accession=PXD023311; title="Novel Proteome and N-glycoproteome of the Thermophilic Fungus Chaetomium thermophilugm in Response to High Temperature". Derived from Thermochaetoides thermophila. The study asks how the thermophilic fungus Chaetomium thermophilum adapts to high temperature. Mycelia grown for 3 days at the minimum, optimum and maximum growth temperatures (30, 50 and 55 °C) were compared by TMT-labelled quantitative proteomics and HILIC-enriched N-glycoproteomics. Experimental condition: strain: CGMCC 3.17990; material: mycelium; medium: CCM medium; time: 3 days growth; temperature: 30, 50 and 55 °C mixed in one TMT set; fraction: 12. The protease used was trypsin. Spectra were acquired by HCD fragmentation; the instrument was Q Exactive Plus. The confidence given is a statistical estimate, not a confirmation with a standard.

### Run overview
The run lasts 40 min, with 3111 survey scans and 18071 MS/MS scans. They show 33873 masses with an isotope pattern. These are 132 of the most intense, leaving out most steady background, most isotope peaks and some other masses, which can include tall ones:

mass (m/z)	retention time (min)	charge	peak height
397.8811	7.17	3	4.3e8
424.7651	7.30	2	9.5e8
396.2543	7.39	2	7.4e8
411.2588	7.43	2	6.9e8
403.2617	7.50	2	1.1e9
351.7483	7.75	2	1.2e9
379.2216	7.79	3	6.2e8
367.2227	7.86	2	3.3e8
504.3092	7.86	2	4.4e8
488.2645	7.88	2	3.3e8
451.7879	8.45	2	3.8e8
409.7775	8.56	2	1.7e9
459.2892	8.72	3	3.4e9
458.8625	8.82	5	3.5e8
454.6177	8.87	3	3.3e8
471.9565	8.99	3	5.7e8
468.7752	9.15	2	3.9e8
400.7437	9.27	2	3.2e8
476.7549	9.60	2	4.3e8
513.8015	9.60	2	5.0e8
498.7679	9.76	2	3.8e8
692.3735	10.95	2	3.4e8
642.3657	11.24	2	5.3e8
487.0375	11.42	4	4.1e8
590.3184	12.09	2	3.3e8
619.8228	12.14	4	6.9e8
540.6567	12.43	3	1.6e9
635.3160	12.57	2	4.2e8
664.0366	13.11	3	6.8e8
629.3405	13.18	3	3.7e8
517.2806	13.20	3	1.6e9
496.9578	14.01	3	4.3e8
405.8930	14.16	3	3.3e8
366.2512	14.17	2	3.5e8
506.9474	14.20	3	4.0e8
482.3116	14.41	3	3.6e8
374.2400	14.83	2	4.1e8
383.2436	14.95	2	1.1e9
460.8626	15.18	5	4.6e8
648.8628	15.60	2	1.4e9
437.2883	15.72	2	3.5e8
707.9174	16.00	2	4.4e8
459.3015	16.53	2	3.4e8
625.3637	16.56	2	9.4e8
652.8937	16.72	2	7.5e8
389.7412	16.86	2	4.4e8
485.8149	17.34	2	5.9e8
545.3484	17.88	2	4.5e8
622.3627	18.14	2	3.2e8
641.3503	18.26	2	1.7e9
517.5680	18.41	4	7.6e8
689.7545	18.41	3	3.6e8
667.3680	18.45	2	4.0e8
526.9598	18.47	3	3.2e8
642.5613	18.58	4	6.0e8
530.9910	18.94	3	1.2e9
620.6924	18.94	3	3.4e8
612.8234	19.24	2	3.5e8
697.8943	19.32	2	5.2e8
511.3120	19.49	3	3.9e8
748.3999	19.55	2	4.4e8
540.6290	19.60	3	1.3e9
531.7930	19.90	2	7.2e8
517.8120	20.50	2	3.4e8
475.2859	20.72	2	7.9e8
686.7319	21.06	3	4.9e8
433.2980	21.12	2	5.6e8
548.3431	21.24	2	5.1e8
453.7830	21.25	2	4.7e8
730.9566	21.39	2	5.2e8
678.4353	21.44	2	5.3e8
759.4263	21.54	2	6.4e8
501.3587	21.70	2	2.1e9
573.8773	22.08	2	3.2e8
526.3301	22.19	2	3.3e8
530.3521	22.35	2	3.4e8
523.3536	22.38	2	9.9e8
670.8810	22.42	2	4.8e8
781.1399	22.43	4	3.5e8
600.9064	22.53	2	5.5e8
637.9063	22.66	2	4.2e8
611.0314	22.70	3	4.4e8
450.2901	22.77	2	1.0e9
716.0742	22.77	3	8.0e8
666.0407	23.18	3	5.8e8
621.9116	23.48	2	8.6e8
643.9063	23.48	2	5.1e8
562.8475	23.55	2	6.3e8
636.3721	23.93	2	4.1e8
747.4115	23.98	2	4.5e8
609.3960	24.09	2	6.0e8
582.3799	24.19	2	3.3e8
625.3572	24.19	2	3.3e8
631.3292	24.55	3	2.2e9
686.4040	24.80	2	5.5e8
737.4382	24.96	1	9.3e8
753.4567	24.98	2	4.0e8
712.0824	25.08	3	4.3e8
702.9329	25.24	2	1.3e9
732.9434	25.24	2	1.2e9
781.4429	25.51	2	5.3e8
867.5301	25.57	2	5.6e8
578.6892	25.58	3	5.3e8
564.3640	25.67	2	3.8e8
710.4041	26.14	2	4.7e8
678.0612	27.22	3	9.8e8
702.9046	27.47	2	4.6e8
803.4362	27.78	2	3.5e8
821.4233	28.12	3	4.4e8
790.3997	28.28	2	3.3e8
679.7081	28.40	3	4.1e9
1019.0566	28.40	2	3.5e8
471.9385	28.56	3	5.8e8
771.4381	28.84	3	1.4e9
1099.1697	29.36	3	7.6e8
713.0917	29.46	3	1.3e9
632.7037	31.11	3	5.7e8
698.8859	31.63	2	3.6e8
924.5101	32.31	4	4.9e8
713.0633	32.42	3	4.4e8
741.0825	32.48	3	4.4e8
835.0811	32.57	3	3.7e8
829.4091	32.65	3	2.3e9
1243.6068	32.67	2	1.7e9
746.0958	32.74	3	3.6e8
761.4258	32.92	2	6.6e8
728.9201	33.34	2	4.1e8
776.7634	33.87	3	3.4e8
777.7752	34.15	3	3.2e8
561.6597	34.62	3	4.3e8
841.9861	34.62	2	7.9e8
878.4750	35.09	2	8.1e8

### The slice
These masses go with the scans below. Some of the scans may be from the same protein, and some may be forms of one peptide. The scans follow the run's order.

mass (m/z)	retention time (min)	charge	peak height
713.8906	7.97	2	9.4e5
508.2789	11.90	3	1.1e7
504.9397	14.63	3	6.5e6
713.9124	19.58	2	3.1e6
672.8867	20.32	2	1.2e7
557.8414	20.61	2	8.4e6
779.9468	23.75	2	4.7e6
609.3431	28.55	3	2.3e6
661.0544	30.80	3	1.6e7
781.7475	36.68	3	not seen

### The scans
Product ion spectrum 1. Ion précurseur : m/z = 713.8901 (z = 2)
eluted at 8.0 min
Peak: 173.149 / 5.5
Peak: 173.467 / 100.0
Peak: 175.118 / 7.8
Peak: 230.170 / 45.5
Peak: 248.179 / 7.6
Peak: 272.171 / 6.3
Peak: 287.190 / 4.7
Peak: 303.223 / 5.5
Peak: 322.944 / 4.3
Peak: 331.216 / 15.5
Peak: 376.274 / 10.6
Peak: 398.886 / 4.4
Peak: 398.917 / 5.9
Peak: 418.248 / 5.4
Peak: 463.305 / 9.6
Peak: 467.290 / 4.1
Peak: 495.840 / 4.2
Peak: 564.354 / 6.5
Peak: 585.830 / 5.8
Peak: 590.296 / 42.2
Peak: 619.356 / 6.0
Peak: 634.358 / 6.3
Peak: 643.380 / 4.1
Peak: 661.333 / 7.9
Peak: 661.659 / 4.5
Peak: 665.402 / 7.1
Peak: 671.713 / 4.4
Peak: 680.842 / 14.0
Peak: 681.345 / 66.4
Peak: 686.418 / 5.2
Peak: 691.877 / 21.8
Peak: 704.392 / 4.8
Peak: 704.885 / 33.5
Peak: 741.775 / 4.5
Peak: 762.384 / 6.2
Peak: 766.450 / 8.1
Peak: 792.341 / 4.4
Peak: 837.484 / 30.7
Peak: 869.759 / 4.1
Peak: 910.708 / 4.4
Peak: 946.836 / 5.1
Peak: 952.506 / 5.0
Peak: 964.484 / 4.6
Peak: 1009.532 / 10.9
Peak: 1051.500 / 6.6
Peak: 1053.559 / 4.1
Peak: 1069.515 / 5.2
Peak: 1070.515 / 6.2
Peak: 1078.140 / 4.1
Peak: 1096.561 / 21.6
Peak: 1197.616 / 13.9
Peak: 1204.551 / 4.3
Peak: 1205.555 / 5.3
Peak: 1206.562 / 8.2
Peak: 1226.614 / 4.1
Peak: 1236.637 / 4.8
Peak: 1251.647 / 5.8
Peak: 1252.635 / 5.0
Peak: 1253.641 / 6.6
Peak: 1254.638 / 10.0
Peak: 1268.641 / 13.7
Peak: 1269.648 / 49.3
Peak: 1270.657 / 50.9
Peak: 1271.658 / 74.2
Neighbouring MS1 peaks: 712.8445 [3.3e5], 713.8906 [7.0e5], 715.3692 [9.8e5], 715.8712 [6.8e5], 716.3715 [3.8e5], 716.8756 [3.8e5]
Fragment ions: 376.274 = y1 +K[+229.1629], 463.305 = y2 +S, 564.354 = y3 +T, 665.402 = y4 +T, 766.450 = y5 +T, 837.484 = y6 +A, 952.506 = y7 +D, 1009.532 = y8 +G, 1096.561 = y9 +S, 331.216 = b1 +[+229.1629]-T, 418.248 = b2 +S, 590.296 = b4 +GD, 661.333 = b5 +A, 762.384 = b6 +T, 964.484 = b8 +TT, 1051.500 = b9 +S, 303.223 = a1, 704.885 = precursor-H2O++, 230.170 = tag ion
Ranking:
1. [+229.1629]-TSGDATTTSK[+229.1629] (very strong)
From: Putative universal stress protein (CTHT_0026910, G0S6U5, Chaetomium thermophilum)

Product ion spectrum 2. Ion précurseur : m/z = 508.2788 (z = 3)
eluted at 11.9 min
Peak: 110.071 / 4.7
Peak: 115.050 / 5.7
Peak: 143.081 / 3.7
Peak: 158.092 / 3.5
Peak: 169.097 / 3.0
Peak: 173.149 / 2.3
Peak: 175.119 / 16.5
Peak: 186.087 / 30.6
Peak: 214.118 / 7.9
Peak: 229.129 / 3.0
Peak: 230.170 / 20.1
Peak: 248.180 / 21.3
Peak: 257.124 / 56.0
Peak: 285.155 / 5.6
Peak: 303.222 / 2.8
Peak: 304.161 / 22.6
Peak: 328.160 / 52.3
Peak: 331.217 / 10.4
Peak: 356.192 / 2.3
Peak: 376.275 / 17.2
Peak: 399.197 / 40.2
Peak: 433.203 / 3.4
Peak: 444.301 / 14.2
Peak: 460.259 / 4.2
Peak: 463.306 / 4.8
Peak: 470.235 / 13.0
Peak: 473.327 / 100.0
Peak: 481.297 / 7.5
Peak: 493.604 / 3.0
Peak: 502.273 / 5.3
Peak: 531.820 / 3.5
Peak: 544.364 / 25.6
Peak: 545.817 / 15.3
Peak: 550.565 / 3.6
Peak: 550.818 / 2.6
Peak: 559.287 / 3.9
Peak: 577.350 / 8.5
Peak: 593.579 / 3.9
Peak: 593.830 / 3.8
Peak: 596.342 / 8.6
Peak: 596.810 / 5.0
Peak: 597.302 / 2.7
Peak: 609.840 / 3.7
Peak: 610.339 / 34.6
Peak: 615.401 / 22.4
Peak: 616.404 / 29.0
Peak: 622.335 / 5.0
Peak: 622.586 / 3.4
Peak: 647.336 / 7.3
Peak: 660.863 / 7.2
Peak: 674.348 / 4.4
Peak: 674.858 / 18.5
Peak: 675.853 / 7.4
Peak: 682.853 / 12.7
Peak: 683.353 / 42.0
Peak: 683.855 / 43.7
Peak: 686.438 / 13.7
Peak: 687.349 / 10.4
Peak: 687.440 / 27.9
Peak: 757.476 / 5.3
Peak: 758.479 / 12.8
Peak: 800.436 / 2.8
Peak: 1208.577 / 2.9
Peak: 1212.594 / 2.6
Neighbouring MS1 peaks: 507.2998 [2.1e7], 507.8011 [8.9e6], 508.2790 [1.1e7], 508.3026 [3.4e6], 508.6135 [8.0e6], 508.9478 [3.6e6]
Fragment ions: 175.119 = y1 +R, 304.161 = y2 +E, 433.203 = y3 +E, 460.259 = y5++ +K[+229.1629]E, 596.810 = y7++ +WS, 331.217 = b1 +[+229.1629]-T, 481.297 = b4++ +WSK[+229.1629], 545.817 = b5++ +E, 610.339 = b6++ +E, 674.858 = b7++ +E, 158.092 = y1-NH3, 303.222 = a1, 502.273 = precursor-H2O+++, 230.170 = tag ion
Ranking:
1. [+229.1629]-TWSK[+229.1629]EEER (very strong)
From: Spermidine synthase-like protein (CTHT_0062570, G0SE62, Chaetomium thermophilum)

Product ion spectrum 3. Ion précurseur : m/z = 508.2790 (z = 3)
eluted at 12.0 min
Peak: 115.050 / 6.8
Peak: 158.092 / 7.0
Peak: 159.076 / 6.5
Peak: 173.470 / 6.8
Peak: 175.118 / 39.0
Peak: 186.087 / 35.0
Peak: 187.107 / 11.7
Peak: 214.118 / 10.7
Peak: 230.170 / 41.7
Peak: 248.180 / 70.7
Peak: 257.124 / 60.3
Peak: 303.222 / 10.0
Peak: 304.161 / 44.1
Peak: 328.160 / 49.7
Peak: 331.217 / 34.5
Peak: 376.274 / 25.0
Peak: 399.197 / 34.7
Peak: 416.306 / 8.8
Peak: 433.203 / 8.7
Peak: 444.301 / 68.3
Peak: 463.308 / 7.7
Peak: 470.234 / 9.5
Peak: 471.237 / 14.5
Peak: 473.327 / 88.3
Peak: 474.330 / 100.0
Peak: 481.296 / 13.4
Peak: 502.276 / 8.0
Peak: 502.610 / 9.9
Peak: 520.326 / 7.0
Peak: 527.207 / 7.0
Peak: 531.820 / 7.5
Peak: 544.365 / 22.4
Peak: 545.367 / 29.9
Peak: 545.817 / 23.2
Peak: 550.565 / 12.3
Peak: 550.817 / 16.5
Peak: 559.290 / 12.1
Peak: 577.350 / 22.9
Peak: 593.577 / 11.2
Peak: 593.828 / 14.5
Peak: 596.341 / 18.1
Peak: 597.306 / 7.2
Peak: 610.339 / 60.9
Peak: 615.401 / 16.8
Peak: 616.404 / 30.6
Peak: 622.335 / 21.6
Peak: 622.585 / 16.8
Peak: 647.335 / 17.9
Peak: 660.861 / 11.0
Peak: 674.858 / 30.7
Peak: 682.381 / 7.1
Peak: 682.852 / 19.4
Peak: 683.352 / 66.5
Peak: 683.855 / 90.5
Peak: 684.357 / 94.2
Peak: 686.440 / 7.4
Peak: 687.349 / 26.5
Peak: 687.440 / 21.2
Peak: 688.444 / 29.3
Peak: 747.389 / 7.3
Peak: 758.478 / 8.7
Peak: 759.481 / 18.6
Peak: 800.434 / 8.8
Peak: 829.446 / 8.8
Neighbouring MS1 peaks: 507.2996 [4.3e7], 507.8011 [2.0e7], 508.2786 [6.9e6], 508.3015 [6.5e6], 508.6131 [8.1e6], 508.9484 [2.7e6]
Same precursor as scan 2 and at about the same time. The peaks in common include scan 2's b1, b4++, b5++, b6++, b7++, y1, y2 and y3.
Fragment ions: 175.118 = y1 +R, 304.161 = y2 +E, 433.203 = y3 +E, 331.217 = b1 +[+229.1629]-T, 481.296 = b4++ +WSK[+229.1629], 545.817 = b5++ +E, 610.339 = b6++ +E, 674.858 = b7++ +E, 158.092 = y1-NH3, 303.222 = a1, 502.276 = precursor-H2O+++, 230.170 = tag ion, 502.610 = precursor-H2O+++ isotope
Ranking:
1. [+229.1629]-TWSK[+229.1629]EEER (very strong)
From: Spermidine synthase-like protein (CTHT_0062570, G0SE62, Chaetomium thermophilum)

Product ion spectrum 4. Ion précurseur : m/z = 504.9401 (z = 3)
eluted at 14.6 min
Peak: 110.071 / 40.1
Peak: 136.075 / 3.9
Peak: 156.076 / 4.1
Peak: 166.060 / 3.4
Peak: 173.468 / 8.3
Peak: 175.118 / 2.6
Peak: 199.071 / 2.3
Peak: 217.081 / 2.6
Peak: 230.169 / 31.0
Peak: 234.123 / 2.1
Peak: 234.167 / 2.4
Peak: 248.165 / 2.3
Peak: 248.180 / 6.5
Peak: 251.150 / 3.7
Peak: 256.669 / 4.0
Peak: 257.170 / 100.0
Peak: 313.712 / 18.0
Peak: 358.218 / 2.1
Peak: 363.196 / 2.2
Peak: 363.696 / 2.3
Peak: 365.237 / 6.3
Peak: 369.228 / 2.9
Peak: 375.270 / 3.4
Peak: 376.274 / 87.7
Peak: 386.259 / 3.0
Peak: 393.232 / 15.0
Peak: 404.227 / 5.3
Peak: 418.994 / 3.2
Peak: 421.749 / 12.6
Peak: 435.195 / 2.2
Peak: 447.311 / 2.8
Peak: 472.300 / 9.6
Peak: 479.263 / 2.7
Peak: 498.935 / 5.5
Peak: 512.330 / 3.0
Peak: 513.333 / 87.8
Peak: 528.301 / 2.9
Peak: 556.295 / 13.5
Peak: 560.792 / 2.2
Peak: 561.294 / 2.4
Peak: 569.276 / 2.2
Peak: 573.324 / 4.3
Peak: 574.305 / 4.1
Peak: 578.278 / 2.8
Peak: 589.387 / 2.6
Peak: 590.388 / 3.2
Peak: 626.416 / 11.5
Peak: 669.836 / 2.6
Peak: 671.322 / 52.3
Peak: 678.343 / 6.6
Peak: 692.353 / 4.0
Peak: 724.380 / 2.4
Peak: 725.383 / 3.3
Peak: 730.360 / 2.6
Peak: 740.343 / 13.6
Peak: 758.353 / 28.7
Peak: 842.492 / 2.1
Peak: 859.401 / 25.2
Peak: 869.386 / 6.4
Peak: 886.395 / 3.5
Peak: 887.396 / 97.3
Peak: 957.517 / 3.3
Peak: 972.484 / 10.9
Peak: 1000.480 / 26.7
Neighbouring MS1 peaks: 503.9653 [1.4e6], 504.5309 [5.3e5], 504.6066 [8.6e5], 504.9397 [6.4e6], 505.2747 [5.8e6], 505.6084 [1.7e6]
Fragment ions: 376.274 = y1 +K[+229.1629], 513.333 = y2 +H, 257.170 = y2++, 626.416 = y3 +I, 313.712 = y3++, 842.492 = y5 +SE, 421.749 = y5++, 957.517 = y6 +N[+0.9840], 479.263 = y6++, 560.792 = y7++ +Y, 393.232 = b1 +[+229.1629]-Y, 556.295 = b2 +Y, 671.322 = b3 +N[+0.9840], 758.353 = b4 +S, 887.396 = b5 +E, 1000.480 = b6 +I, 569.276 = b7++ +H, 369.228 = y4-H2O++, 740.343 = b4-H2O, 869.386 = b5-H2O, 365.237 = a1, 528.301 = a2, 730.360 = a4, 859.401 = a5, 972.484 = a6, 498.935 = precursor-H2O+++, 199.071 = int SE-H2O, 217.081 = int SE, 251.150 = int IH, 110.071 = imm. H, 136.075 = imm. Y, 230.169 = tag ion, 561.294 = y7++ isotope
Ranking:
1. [+229.1629]-YYN[+0.9840]SEIHK[+229.1629] (very strong)
From: Spermidine synthase-like protein (CTHT_0062570, G0SE62, Chaetomium thermophilum)

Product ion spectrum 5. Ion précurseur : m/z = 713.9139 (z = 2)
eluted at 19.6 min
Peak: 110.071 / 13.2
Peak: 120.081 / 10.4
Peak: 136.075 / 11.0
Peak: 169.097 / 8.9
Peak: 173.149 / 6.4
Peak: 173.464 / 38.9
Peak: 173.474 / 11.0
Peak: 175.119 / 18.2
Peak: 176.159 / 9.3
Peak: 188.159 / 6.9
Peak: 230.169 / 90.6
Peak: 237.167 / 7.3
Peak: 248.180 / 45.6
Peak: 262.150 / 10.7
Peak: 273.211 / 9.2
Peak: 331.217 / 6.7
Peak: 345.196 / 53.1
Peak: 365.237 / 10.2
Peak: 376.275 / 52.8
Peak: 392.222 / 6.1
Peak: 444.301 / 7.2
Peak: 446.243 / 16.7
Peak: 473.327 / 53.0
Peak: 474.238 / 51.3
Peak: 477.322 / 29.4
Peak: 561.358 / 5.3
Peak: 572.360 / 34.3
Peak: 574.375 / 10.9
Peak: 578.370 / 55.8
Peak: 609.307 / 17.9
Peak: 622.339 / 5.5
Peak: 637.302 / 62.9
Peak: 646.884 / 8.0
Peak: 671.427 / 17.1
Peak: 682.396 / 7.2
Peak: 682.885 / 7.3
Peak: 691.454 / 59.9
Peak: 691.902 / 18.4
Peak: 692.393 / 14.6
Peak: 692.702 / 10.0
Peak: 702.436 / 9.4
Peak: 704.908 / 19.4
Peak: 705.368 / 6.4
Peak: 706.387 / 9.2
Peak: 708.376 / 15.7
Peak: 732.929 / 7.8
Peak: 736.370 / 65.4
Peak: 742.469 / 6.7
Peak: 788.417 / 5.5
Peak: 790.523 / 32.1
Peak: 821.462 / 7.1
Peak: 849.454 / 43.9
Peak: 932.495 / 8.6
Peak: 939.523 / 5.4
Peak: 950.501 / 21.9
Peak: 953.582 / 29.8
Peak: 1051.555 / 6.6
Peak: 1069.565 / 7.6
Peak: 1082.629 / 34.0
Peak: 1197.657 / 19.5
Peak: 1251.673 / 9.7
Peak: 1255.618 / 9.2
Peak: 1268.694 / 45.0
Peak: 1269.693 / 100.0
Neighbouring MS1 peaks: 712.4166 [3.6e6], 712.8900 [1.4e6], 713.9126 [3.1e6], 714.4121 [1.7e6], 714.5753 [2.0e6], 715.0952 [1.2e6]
Fragment ions: 376.275 = y1 +K[+229.1629], 477.322 = y2 +T, 578.370 = y3 +T, 691.454 = y4 +L, 790.523 = y5 +V, 953.582 = y6 +Y, 1082.629 = y7 +E, 345.196 = b1 +[+229.1629]-D, 474.238 = b2 +E, 637.302 = b3 +Y, 736.370 = b4 +V, 849.454 = b5 +L, 950.501 = b6 +T, 1051.555 = b7 +T, 932.495 = b6-H2O, 446.243 = a2, 609.307 = a3, 708.376 = a4, 821.462 = a5, 704.908 = precursor-H2O++, 136.075 = imm. Y, 230.169 = tag ion
Ranking:
1. [+229.1629]-DEYVLTTK[+229.1629] (very strong)
From: NADP-dependent oxidoreductase domain-containing protein (CTHT_0073980, G0SI00, Chaetomium thermophilum)

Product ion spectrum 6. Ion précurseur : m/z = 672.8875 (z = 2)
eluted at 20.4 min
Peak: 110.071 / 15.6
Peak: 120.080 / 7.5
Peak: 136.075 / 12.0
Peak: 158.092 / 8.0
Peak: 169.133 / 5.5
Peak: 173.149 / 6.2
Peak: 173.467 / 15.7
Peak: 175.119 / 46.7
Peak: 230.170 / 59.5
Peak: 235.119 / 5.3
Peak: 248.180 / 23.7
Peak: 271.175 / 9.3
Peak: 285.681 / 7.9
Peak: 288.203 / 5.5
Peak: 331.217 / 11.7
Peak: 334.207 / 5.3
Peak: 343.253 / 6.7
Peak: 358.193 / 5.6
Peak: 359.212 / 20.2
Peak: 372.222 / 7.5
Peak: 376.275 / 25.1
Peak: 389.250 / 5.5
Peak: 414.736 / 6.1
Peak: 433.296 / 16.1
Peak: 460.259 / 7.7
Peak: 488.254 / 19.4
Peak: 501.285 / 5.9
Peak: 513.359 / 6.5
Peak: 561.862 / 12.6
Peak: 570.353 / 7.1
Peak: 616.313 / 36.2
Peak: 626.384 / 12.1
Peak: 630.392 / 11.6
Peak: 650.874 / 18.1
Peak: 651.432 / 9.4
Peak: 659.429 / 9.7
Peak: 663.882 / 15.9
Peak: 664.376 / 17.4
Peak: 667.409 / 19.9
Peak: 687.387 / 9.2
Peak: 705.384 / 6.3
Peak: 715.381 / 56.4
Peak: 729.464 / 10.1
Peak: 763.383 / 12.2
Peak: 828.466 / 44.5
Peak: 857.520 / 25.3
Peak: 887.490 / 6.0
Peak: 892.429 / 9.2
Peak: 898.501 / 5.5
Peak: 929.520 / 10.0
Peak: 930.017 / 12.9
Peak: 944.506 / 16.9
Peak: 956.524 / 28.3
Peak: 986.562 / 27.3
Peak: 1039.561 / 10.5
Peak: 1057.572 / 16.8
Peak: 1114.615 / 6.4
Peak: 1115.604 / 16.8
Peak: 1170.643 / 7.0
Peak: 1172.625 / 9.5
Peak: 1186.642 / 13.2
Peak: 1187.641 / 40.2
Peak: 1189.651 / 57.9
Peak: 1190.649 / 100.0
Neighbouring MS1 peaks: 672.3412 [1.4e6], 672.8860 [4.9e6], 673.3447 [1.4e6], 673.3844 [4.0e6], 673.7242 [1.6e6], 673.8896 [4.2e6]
Fragment ions: 175.119 = y1 +R, 288.203 = y2 +L, 389.250 = y3 +T, 630.392 = y5 +LQ, 729.464 = y6 +V, 857.520 = y7 +Q, 986.562 = y8 +E, 359.212 = b1 +[+229.1629]-E, 488.254 = b2 +E, 616.313 = b3 +Q, 715.381 = b4 +V, 828.466 = b5 +L, 956.524 = b6 +Q, 1057.572 = b7 +T, 158.092 = y1-NH3, 271.175 = y2-NH3, 372.222 = y3-NH3, 1039.561 = b7-H2O, 331.217 = a1, 460.259 = a2, 687.387 = a4, 663.882 = precursor-H2O++, 664.376 = precursor-NH3++, 230.170 = tag ion
Ranking:
1. [+229.1629]-EEQVLQTLR (very strong)
From: Metallo-beta-lactamase domain-containing protein (CTHT_0048770, G0SB38, Chaetomium thermophilum)

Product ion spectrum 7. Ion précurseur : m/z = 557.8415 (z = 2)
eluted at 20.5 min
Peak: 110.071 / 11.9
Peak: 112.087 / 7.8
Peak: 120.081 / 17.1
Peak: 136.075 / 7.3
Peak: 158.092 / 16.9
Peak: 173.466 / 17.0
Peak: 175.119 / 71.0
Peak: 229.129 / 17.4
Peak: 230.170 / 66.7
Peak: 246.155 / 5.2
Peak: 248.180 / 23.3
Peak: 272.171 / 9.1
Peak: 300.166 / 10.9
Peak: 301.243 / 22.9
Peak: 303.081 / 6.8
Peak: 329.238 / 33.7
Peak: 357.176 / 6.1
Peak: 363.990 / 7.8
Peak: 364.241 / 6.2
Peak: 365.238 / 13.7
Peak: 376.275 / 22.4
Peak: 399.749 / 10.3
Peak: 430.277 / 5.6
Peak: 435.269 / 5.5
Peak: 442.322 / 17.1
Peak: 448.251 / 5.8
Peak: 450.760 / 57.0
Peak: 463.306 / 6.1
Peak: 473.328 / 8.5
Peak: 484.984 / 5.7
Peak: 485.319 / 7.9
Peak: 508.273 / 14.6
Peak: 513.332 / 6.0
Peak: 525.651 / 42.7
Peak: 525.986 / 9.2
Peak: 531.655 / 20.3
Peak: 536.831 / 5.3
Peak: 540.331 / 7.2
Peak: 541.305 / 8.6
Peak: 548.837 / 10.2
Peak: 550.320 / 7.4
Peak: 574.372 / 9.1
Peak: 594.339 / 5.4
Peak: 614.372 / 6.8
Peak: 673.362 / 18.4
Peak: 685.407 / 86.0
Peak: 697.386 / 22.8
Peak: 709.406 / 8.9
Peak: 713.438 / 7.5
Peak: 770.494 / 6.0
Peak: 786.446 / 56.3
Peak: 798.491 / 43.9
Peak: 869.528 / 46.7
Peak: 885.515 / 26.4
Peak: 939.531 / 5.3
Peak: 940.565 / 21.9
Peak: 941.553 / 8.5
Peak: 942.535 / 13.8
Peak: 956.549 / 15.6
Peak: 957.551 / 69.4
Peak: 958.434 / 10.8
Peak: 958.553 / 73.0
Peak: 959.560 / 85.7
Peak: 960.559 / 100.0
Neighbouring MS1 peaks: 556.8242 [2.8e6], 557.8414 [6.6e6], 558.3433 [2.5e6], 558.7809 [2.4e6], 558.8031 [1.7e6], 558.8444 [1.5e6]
Fragment ions: 175.119 = y1 +R, 246.155 = y2 +A, 430.277 = y4 +LA, 673.362 = y6 +DQ, 786.446 = y7 +L, 329.238 = b1 +[+229.1629]-V, 442.322 = b2 +L, 685.407 = b4 +DQ, 798.491 = b5 +L, 869.528 = b6 +A, 940.565 = b7 +A, 158.092 = y1-NH3, 229.129 = y2-NH3, 300.166 = y3-NH3, 541.305 = y5-NH3, 301.243 = a1, 770.494 = a5, 548.837 = precursor-H2O++, 357.176 = int LDQ, 112.087 = imm. R-NH3, 230.170 = tag ion
Ranking:
1. [+229.1629]-VLDQLAAR (very strong)
From: Dynamin-like GTPase MGM1, mitochondrial (MGM1, G0SGC7, Chaetomium thermophilum)

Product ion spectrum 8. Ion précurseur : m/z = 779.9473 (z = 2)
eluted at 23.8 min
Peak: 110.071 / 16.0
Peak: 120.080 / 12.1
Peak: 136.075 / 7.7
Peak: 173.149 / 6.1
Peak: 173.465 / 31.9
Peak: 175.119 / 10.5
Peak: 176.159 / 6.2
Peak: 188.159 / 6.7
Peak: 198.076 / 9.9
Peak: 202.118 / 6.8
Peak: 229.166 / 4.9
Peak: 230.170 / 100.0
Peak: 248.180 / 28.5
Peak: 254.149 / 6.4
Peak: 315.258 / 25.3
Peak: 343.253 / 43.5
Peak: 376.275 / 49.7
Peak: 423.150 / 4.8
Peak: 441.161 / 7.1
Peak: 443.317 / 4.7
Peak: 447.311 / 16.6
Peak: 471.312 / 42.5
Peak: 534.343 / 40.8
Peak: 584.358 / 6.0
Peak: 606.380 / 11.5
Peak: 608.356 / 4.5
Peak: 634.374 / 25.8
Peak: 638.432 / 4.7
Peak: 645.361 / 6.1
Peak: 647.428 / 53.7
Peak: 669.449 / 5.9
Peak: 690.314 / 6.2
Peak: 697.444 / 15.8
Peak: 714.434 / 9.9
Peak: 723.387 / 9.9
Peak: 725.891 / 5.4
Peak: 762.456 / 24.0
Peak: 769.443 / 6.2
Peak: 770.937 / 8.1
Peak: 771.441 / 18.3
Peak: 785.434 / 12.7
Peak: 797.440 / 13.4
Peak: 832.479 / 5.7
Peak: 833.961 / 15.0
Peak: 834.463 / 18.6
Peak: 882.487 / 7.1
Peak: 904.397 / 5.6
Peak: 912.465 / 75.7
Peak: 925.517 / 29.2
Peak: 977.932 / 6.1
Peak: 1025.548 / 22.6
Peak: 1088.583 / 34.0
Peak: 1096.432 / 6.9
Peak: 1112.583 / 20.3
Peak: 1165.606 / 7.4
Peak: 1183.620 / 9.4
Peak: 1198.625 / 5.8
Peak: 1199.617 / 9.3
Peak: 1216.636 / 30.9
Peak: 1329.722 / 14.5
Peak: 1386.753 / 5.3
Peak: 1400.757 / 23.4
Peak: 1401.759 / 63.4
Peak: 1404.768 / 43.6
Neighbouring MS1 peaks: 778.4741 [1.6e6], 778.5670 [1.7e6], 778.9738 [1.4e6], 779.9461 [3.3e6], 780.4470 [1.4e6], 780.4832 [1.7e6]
Fragment ions: 376.275 = y1 +K[+229.1629], 447.311 = y2 +A, 534.343 = y3 +S, 647.428 = y4 +I, 762.456 = y5 +D, 925.517 = y6 +Y, 1088.583 = y7 +Y, 1216.636 = y8 +Q, 343.253 = b1 +[+229.1629]-L, 471.312 = b2 +Q, 634.374 = b3 +Y, 797.440 = b4 +Y, 912.465 = b5 +D, 1025.548 = b6 +I, 1112.583 = b7 +S, 1183.620 = b8 +A, 1198.625 = y8-H2O, 1199.617 = y8-NH3, 1165.606 = b8-H2O, 315.258 = a1, 443.317 = a2, 606.380 = a3, 769.443 = a4, 770.937 = precursor-H2O++, 136.075 = imm. Y, 230.170 = tag ion
Ranking:
1. [+229.1629]-LQYYDISAK[+229.1629] (very strong)
From: GTP-binding nuclear protein (CTHT_0053970, G0SBL1, Chaetomium thermophilum)

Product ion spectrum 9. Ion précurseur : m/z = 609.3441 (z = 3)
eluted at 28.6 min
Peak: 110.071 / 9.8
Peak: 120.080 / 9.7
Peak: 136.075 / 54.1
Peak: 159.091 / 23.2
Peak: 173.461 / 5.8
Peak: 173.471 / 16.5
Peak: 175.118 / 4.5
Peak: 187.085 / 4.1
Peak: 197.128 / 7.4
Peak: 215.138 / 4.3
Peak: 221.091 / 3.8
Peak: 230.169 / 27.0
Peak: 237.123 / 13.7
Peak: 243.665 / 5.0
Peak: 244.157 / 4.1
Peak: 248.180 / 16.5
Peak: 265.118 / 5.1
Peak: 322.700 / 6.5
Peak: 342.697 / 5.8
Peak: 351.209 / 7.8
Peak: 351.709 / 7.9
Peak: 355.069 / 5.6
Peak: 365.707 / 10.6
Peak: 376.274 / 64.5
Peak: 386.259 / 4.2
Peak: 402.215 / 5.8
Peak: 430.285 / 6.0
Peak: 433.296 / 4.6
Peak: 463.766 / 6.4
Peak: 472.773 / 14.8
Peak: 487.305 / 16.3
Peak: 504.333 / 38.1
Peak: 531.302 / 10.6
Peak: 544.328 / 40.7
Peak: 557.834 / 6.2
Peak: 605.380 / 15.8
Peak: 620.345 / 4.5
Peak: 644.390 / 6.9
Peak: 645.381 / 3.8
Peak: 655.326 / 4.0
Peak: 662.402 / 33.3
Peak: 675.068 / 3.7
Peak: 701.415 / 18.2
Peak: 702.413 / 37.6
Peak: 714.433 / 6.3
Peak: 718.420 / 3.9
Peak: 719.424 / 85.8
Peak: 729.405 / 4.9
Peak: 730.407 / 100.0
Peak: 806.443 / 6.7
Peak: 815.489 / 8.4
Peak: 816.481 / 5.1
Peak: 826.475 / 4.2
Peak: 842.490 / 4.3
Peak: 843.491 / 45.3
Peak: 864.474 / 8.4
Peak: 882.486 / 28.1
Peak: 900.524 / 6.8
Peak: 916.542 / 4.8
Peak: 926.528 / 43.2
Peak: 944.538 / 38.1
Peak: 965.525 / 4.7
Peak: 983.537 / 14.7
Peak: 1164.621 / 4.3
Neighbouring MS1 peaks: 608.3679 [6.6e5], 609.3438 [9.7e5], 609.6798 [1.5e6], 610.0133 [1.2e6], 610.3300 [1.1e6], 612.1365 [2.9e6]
Fragment ions: 376.274 = y1 +K[+229.1629], 504.333 = y2 +Q, 605.380 = y3 +T, 662.402 = y4 +G, 719.424 = y5 +G, 882.486 = y6 +Y, 983.537 = y7 +T, 430.285 = b2 +[+229.1629]-SL, 487.305 = b3 +G, 544.328 = b4 +G, 730.407 = b5 +W, 843.491 = b6 +L, 944.538 = b7 +T, 1164.621 = b9 +YG, 244.157 = y2-NH3++, 644.390 = y4-H2O, 645.381 = y4-NH3, 322.700 = y4-H2O++, 701.415 = y5-H2O, 351.209 = y5-H2O++, 864.474 = y6-H2O, 965.525 = y7-H2O, 926.528 = b7-H2O, 702.413 = a5, 916.542 = a7, 197.128 = int LT-H2O, 215.138 = int LT, 221.091 = int YG, 237.123 = int TY-CO, 265.118 = int TY, 136.075 = imm. Y, 159.091 = imm. W, 230.169 = tag ion
Ranking:
1. [+229.1629]-SLGGWLTYGGTQK[+229.1629] (very strong)
From: NADP-dependent oxidoreductase domain-containing protein (CTHT_0073980, G0SI00, Chaetomium thermophilum)

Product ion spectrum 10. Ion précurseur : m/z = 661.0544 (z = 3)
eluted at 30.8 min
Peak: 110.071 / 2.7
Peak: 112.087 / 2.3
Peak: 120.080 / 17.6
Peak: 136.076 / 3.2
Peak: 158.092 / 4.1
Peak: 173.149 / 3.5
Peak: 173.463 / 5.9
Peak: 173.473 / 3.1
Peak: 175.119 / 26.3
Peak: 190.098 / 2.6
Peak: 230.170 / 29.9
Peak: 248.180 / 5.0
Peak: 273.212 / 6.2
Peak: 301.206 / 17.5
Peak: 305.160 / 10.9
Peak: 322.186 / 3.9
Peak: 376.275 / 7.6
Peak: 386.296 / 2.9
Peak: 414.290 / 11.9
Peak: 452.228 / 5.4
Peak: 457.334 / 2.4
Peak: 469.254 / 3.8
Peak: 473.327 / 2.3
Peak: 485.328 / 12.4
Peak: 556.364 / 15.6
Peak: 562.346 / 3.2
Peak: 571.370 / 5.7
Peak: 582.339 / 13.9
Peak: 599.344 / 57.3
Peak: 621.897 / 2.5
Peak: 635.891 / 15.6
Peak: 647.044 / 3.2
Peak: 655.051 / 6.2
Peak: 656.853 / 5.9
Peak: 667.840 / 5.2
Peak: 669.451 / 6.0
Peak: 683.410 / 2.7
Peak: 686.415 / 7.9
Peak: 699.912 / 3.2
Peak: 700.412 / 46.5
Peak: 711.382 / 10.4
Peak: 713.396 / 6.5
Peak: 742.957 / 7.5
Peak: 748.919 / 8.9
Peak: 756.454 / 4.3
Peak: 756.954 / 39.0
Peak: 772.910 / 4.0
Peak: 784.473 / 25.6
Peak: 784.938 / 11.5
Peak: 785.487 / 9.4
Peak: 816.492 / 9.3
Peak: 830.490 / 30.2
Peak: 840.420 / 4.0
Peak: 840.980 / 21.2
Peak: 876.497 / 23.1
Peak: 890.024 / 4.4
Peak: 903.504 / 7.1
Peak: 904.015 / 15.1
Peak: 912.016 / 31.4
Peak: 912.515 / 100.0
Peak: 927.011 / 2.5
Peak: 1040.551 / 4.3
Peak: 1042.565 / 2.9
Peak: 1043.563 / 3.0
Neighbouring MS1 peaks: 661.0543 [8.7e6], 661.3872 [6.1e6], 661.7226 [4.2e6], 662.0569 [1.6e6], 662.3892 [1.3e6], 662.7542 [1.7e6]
Fragment ions: 175.119 = y1 +R, 322.186 = y2 +F, 469.254 = y3 +F, 582.339 = y4 +L, 711.382 = y5 +E, 840.420 = y6 +E, 599.344 = y7++ +K[+229.1629], 656.853 = y8++ +D, 713.396 = y9++ +L, 748.919 = y10++ +A, 840.980 = y12++ +LA, 301.206 = b1 +[+229.1629]-A, 414.290 = b2 +L, 485.328 = b3 +A, 556.364 = b4 +A, 669.451 = b5 +L, 784.473 = b6 +D, 571.370 = b7++ +K[+229.1629], 635.891 = b8++ +E, 700.412 = b9++ +E, 756.954 = b10++ +L, 830.490 = b11++ +F, 904.015 = b12++ +F, 158.092 = y1-NH3, 305.160 = y2-NH3, 452.228 = y3-NH3, 273.212 = a1, 386.296 = a2, 457.334 = a3, 655.051 = precursor-H2O+++, 112.087 = imm. R-NH3, 120.080 = imm. F, 230.170 = tag ion
Ranking:
1. [+229.1629]-ALAALDK[+229.1629]EELFFR (very strong)
From: Uncharacterized protein (CTHT_0017440, G0S2J4, Chaetomium thermophilum)

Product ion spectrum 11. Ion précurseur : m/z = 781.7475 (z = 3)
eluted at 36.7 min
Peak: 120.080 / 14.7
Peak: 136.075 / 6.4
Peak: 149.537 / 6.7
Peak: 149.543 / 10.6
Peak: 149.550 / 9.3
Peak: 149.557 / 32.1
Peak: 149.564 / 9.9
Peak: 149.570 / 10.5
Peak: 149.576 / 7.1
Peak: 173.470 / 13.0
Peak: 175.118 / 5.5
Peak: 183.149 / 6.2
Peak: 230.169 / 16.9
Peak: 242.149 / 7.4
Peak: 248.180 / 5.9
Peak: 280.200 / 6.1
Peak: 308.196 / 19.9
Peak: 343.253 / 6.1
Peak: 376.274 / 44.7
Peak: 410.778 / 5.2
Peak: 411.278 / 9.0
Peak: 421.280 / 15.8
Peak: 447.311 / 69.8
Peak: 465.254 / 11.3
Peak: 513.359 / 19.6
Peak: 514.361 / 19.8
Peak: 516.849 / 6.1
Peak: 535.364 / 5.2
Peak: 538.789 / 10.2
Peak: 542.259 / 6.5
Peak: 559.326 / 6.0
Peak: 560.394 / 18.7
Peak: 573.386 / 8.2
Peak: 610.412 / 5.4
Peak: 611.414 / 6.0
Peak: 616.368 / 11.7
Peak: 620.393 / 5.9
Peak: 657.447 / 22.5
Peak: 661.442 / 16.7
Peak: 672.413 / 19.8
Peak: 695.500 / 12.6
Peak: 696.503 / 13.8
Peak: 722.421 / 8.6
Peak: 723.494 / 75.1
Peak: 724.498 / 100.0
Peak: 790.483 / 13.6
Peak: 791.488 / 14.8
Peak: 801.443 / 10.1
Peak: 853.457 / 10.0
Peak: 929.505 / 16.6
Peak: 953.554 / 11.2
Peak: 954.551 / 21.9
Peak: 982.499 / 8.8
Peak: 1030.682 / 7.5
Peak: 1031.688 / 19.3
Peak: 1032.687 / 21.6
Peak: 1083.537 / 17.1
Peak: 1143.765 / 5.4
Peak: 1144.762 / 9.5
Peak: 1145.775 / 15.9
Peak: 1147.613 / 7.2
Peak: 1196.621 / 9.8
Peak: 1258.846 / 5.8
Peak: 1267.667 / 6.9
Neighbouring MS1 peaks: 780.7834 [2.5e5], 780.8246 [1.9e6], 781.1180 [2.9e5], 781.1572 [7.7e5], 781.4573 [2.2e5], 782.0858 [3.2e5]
Fragment ions: 175.118 = y1 +R, 722.421 = y6, 853.457 = y7 +M, 982.499 = y8 +E, 1083.537 = y9 +T, 1196.621 = y10 +L, 1267.667 = y11 +A, 343.253 = b1 +[+229.1629]-I, 616.368 = b3 +C[+57.0215]I, 801.443 = b5 +GQ, 929.505 = b6 +Q, 1147.613 = b8 +FA, 120.080 = imm. F, 136.075 = imm. Y, 230.169 = tag ion
Ranking:
1. [+229.1629]-IC[+57.0215]IGQQFALTEMAYVLTR (strong)
From: Uncharacterized protein (CTHT_0057700, G0SCL9, Chaetomium thermophilum)

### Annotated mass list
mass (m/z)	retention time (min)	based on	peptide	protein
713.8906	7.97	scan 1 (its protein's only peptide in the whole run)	[+229.1629]-TSGDATTTSK[+229.1629]	Putative universal stress protein (G0S6U5) (rests on one peptide)
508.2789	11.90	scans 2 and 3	[+229.1629]-TWSK[+229.1629]EEER	Spermidine synthase-like protein (G0SE62)
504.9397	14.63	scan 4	[+229.1629]-YYN[+0.9840]SEIHK[+229.1629]	Spermidine synthase-like protein (G0SE62)
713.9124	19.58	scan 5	[+229.1629]-DEYVLTTK[+229.1629]	NADP-dependent oxidoreductase domain-containing protein (G0SI00)
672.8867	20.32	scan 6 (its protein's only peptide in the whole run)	[+229.1629]-EEQVLQTLR	Metallo-beta-lactamase domain-containing protein (G0SB38) (rests on one peptide)
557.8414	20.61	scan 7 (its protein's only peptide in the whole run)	[+229.1629]-VLDQLAAR	MGM1 (rests on one peptide)
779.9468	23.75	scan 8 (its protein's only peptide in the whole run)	[+229.1629]-LQYYDISAK[+229.1629]	GTP-binding nuclear protein (G0SBL1) (rests on one peptide)
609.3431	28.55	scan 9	[+229.1629]-SLGGWLTYGGTQK[+229.1629]	NADP-dependent oxidoreductase domain-containing protein (G0SI00)
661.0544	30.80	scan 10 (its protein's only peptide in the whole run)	[+229.1629]-ALAALDK[+229.1629]EELFFR	Uncharacterized protein (G0S2J4) (rests on one peptide)
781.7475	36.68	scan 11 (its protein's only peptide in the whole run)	[+229.1629]-IC[+57.0215]IGQQFALTEMAYVLTR	Uncharacterized protein (G0SCL9) (rests on one peptide)

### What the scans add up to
- Scans 2, 3 and 4: 2 peptides of Spermidine synthase-like protein (CTHT_0062570, G0SE62, Chaetomium thermophilum). These scans cover residues 262-269 and 274-281 of its 296 residues.
- Scans 5 and 9: 2 peptides of NADP-dependent oxidoreductase domain-containing protein (CTHT_0073980, G0SI00, Chaetomium thermophilum). These scans cover residues 32-44 and 90-97 of its 353 residues.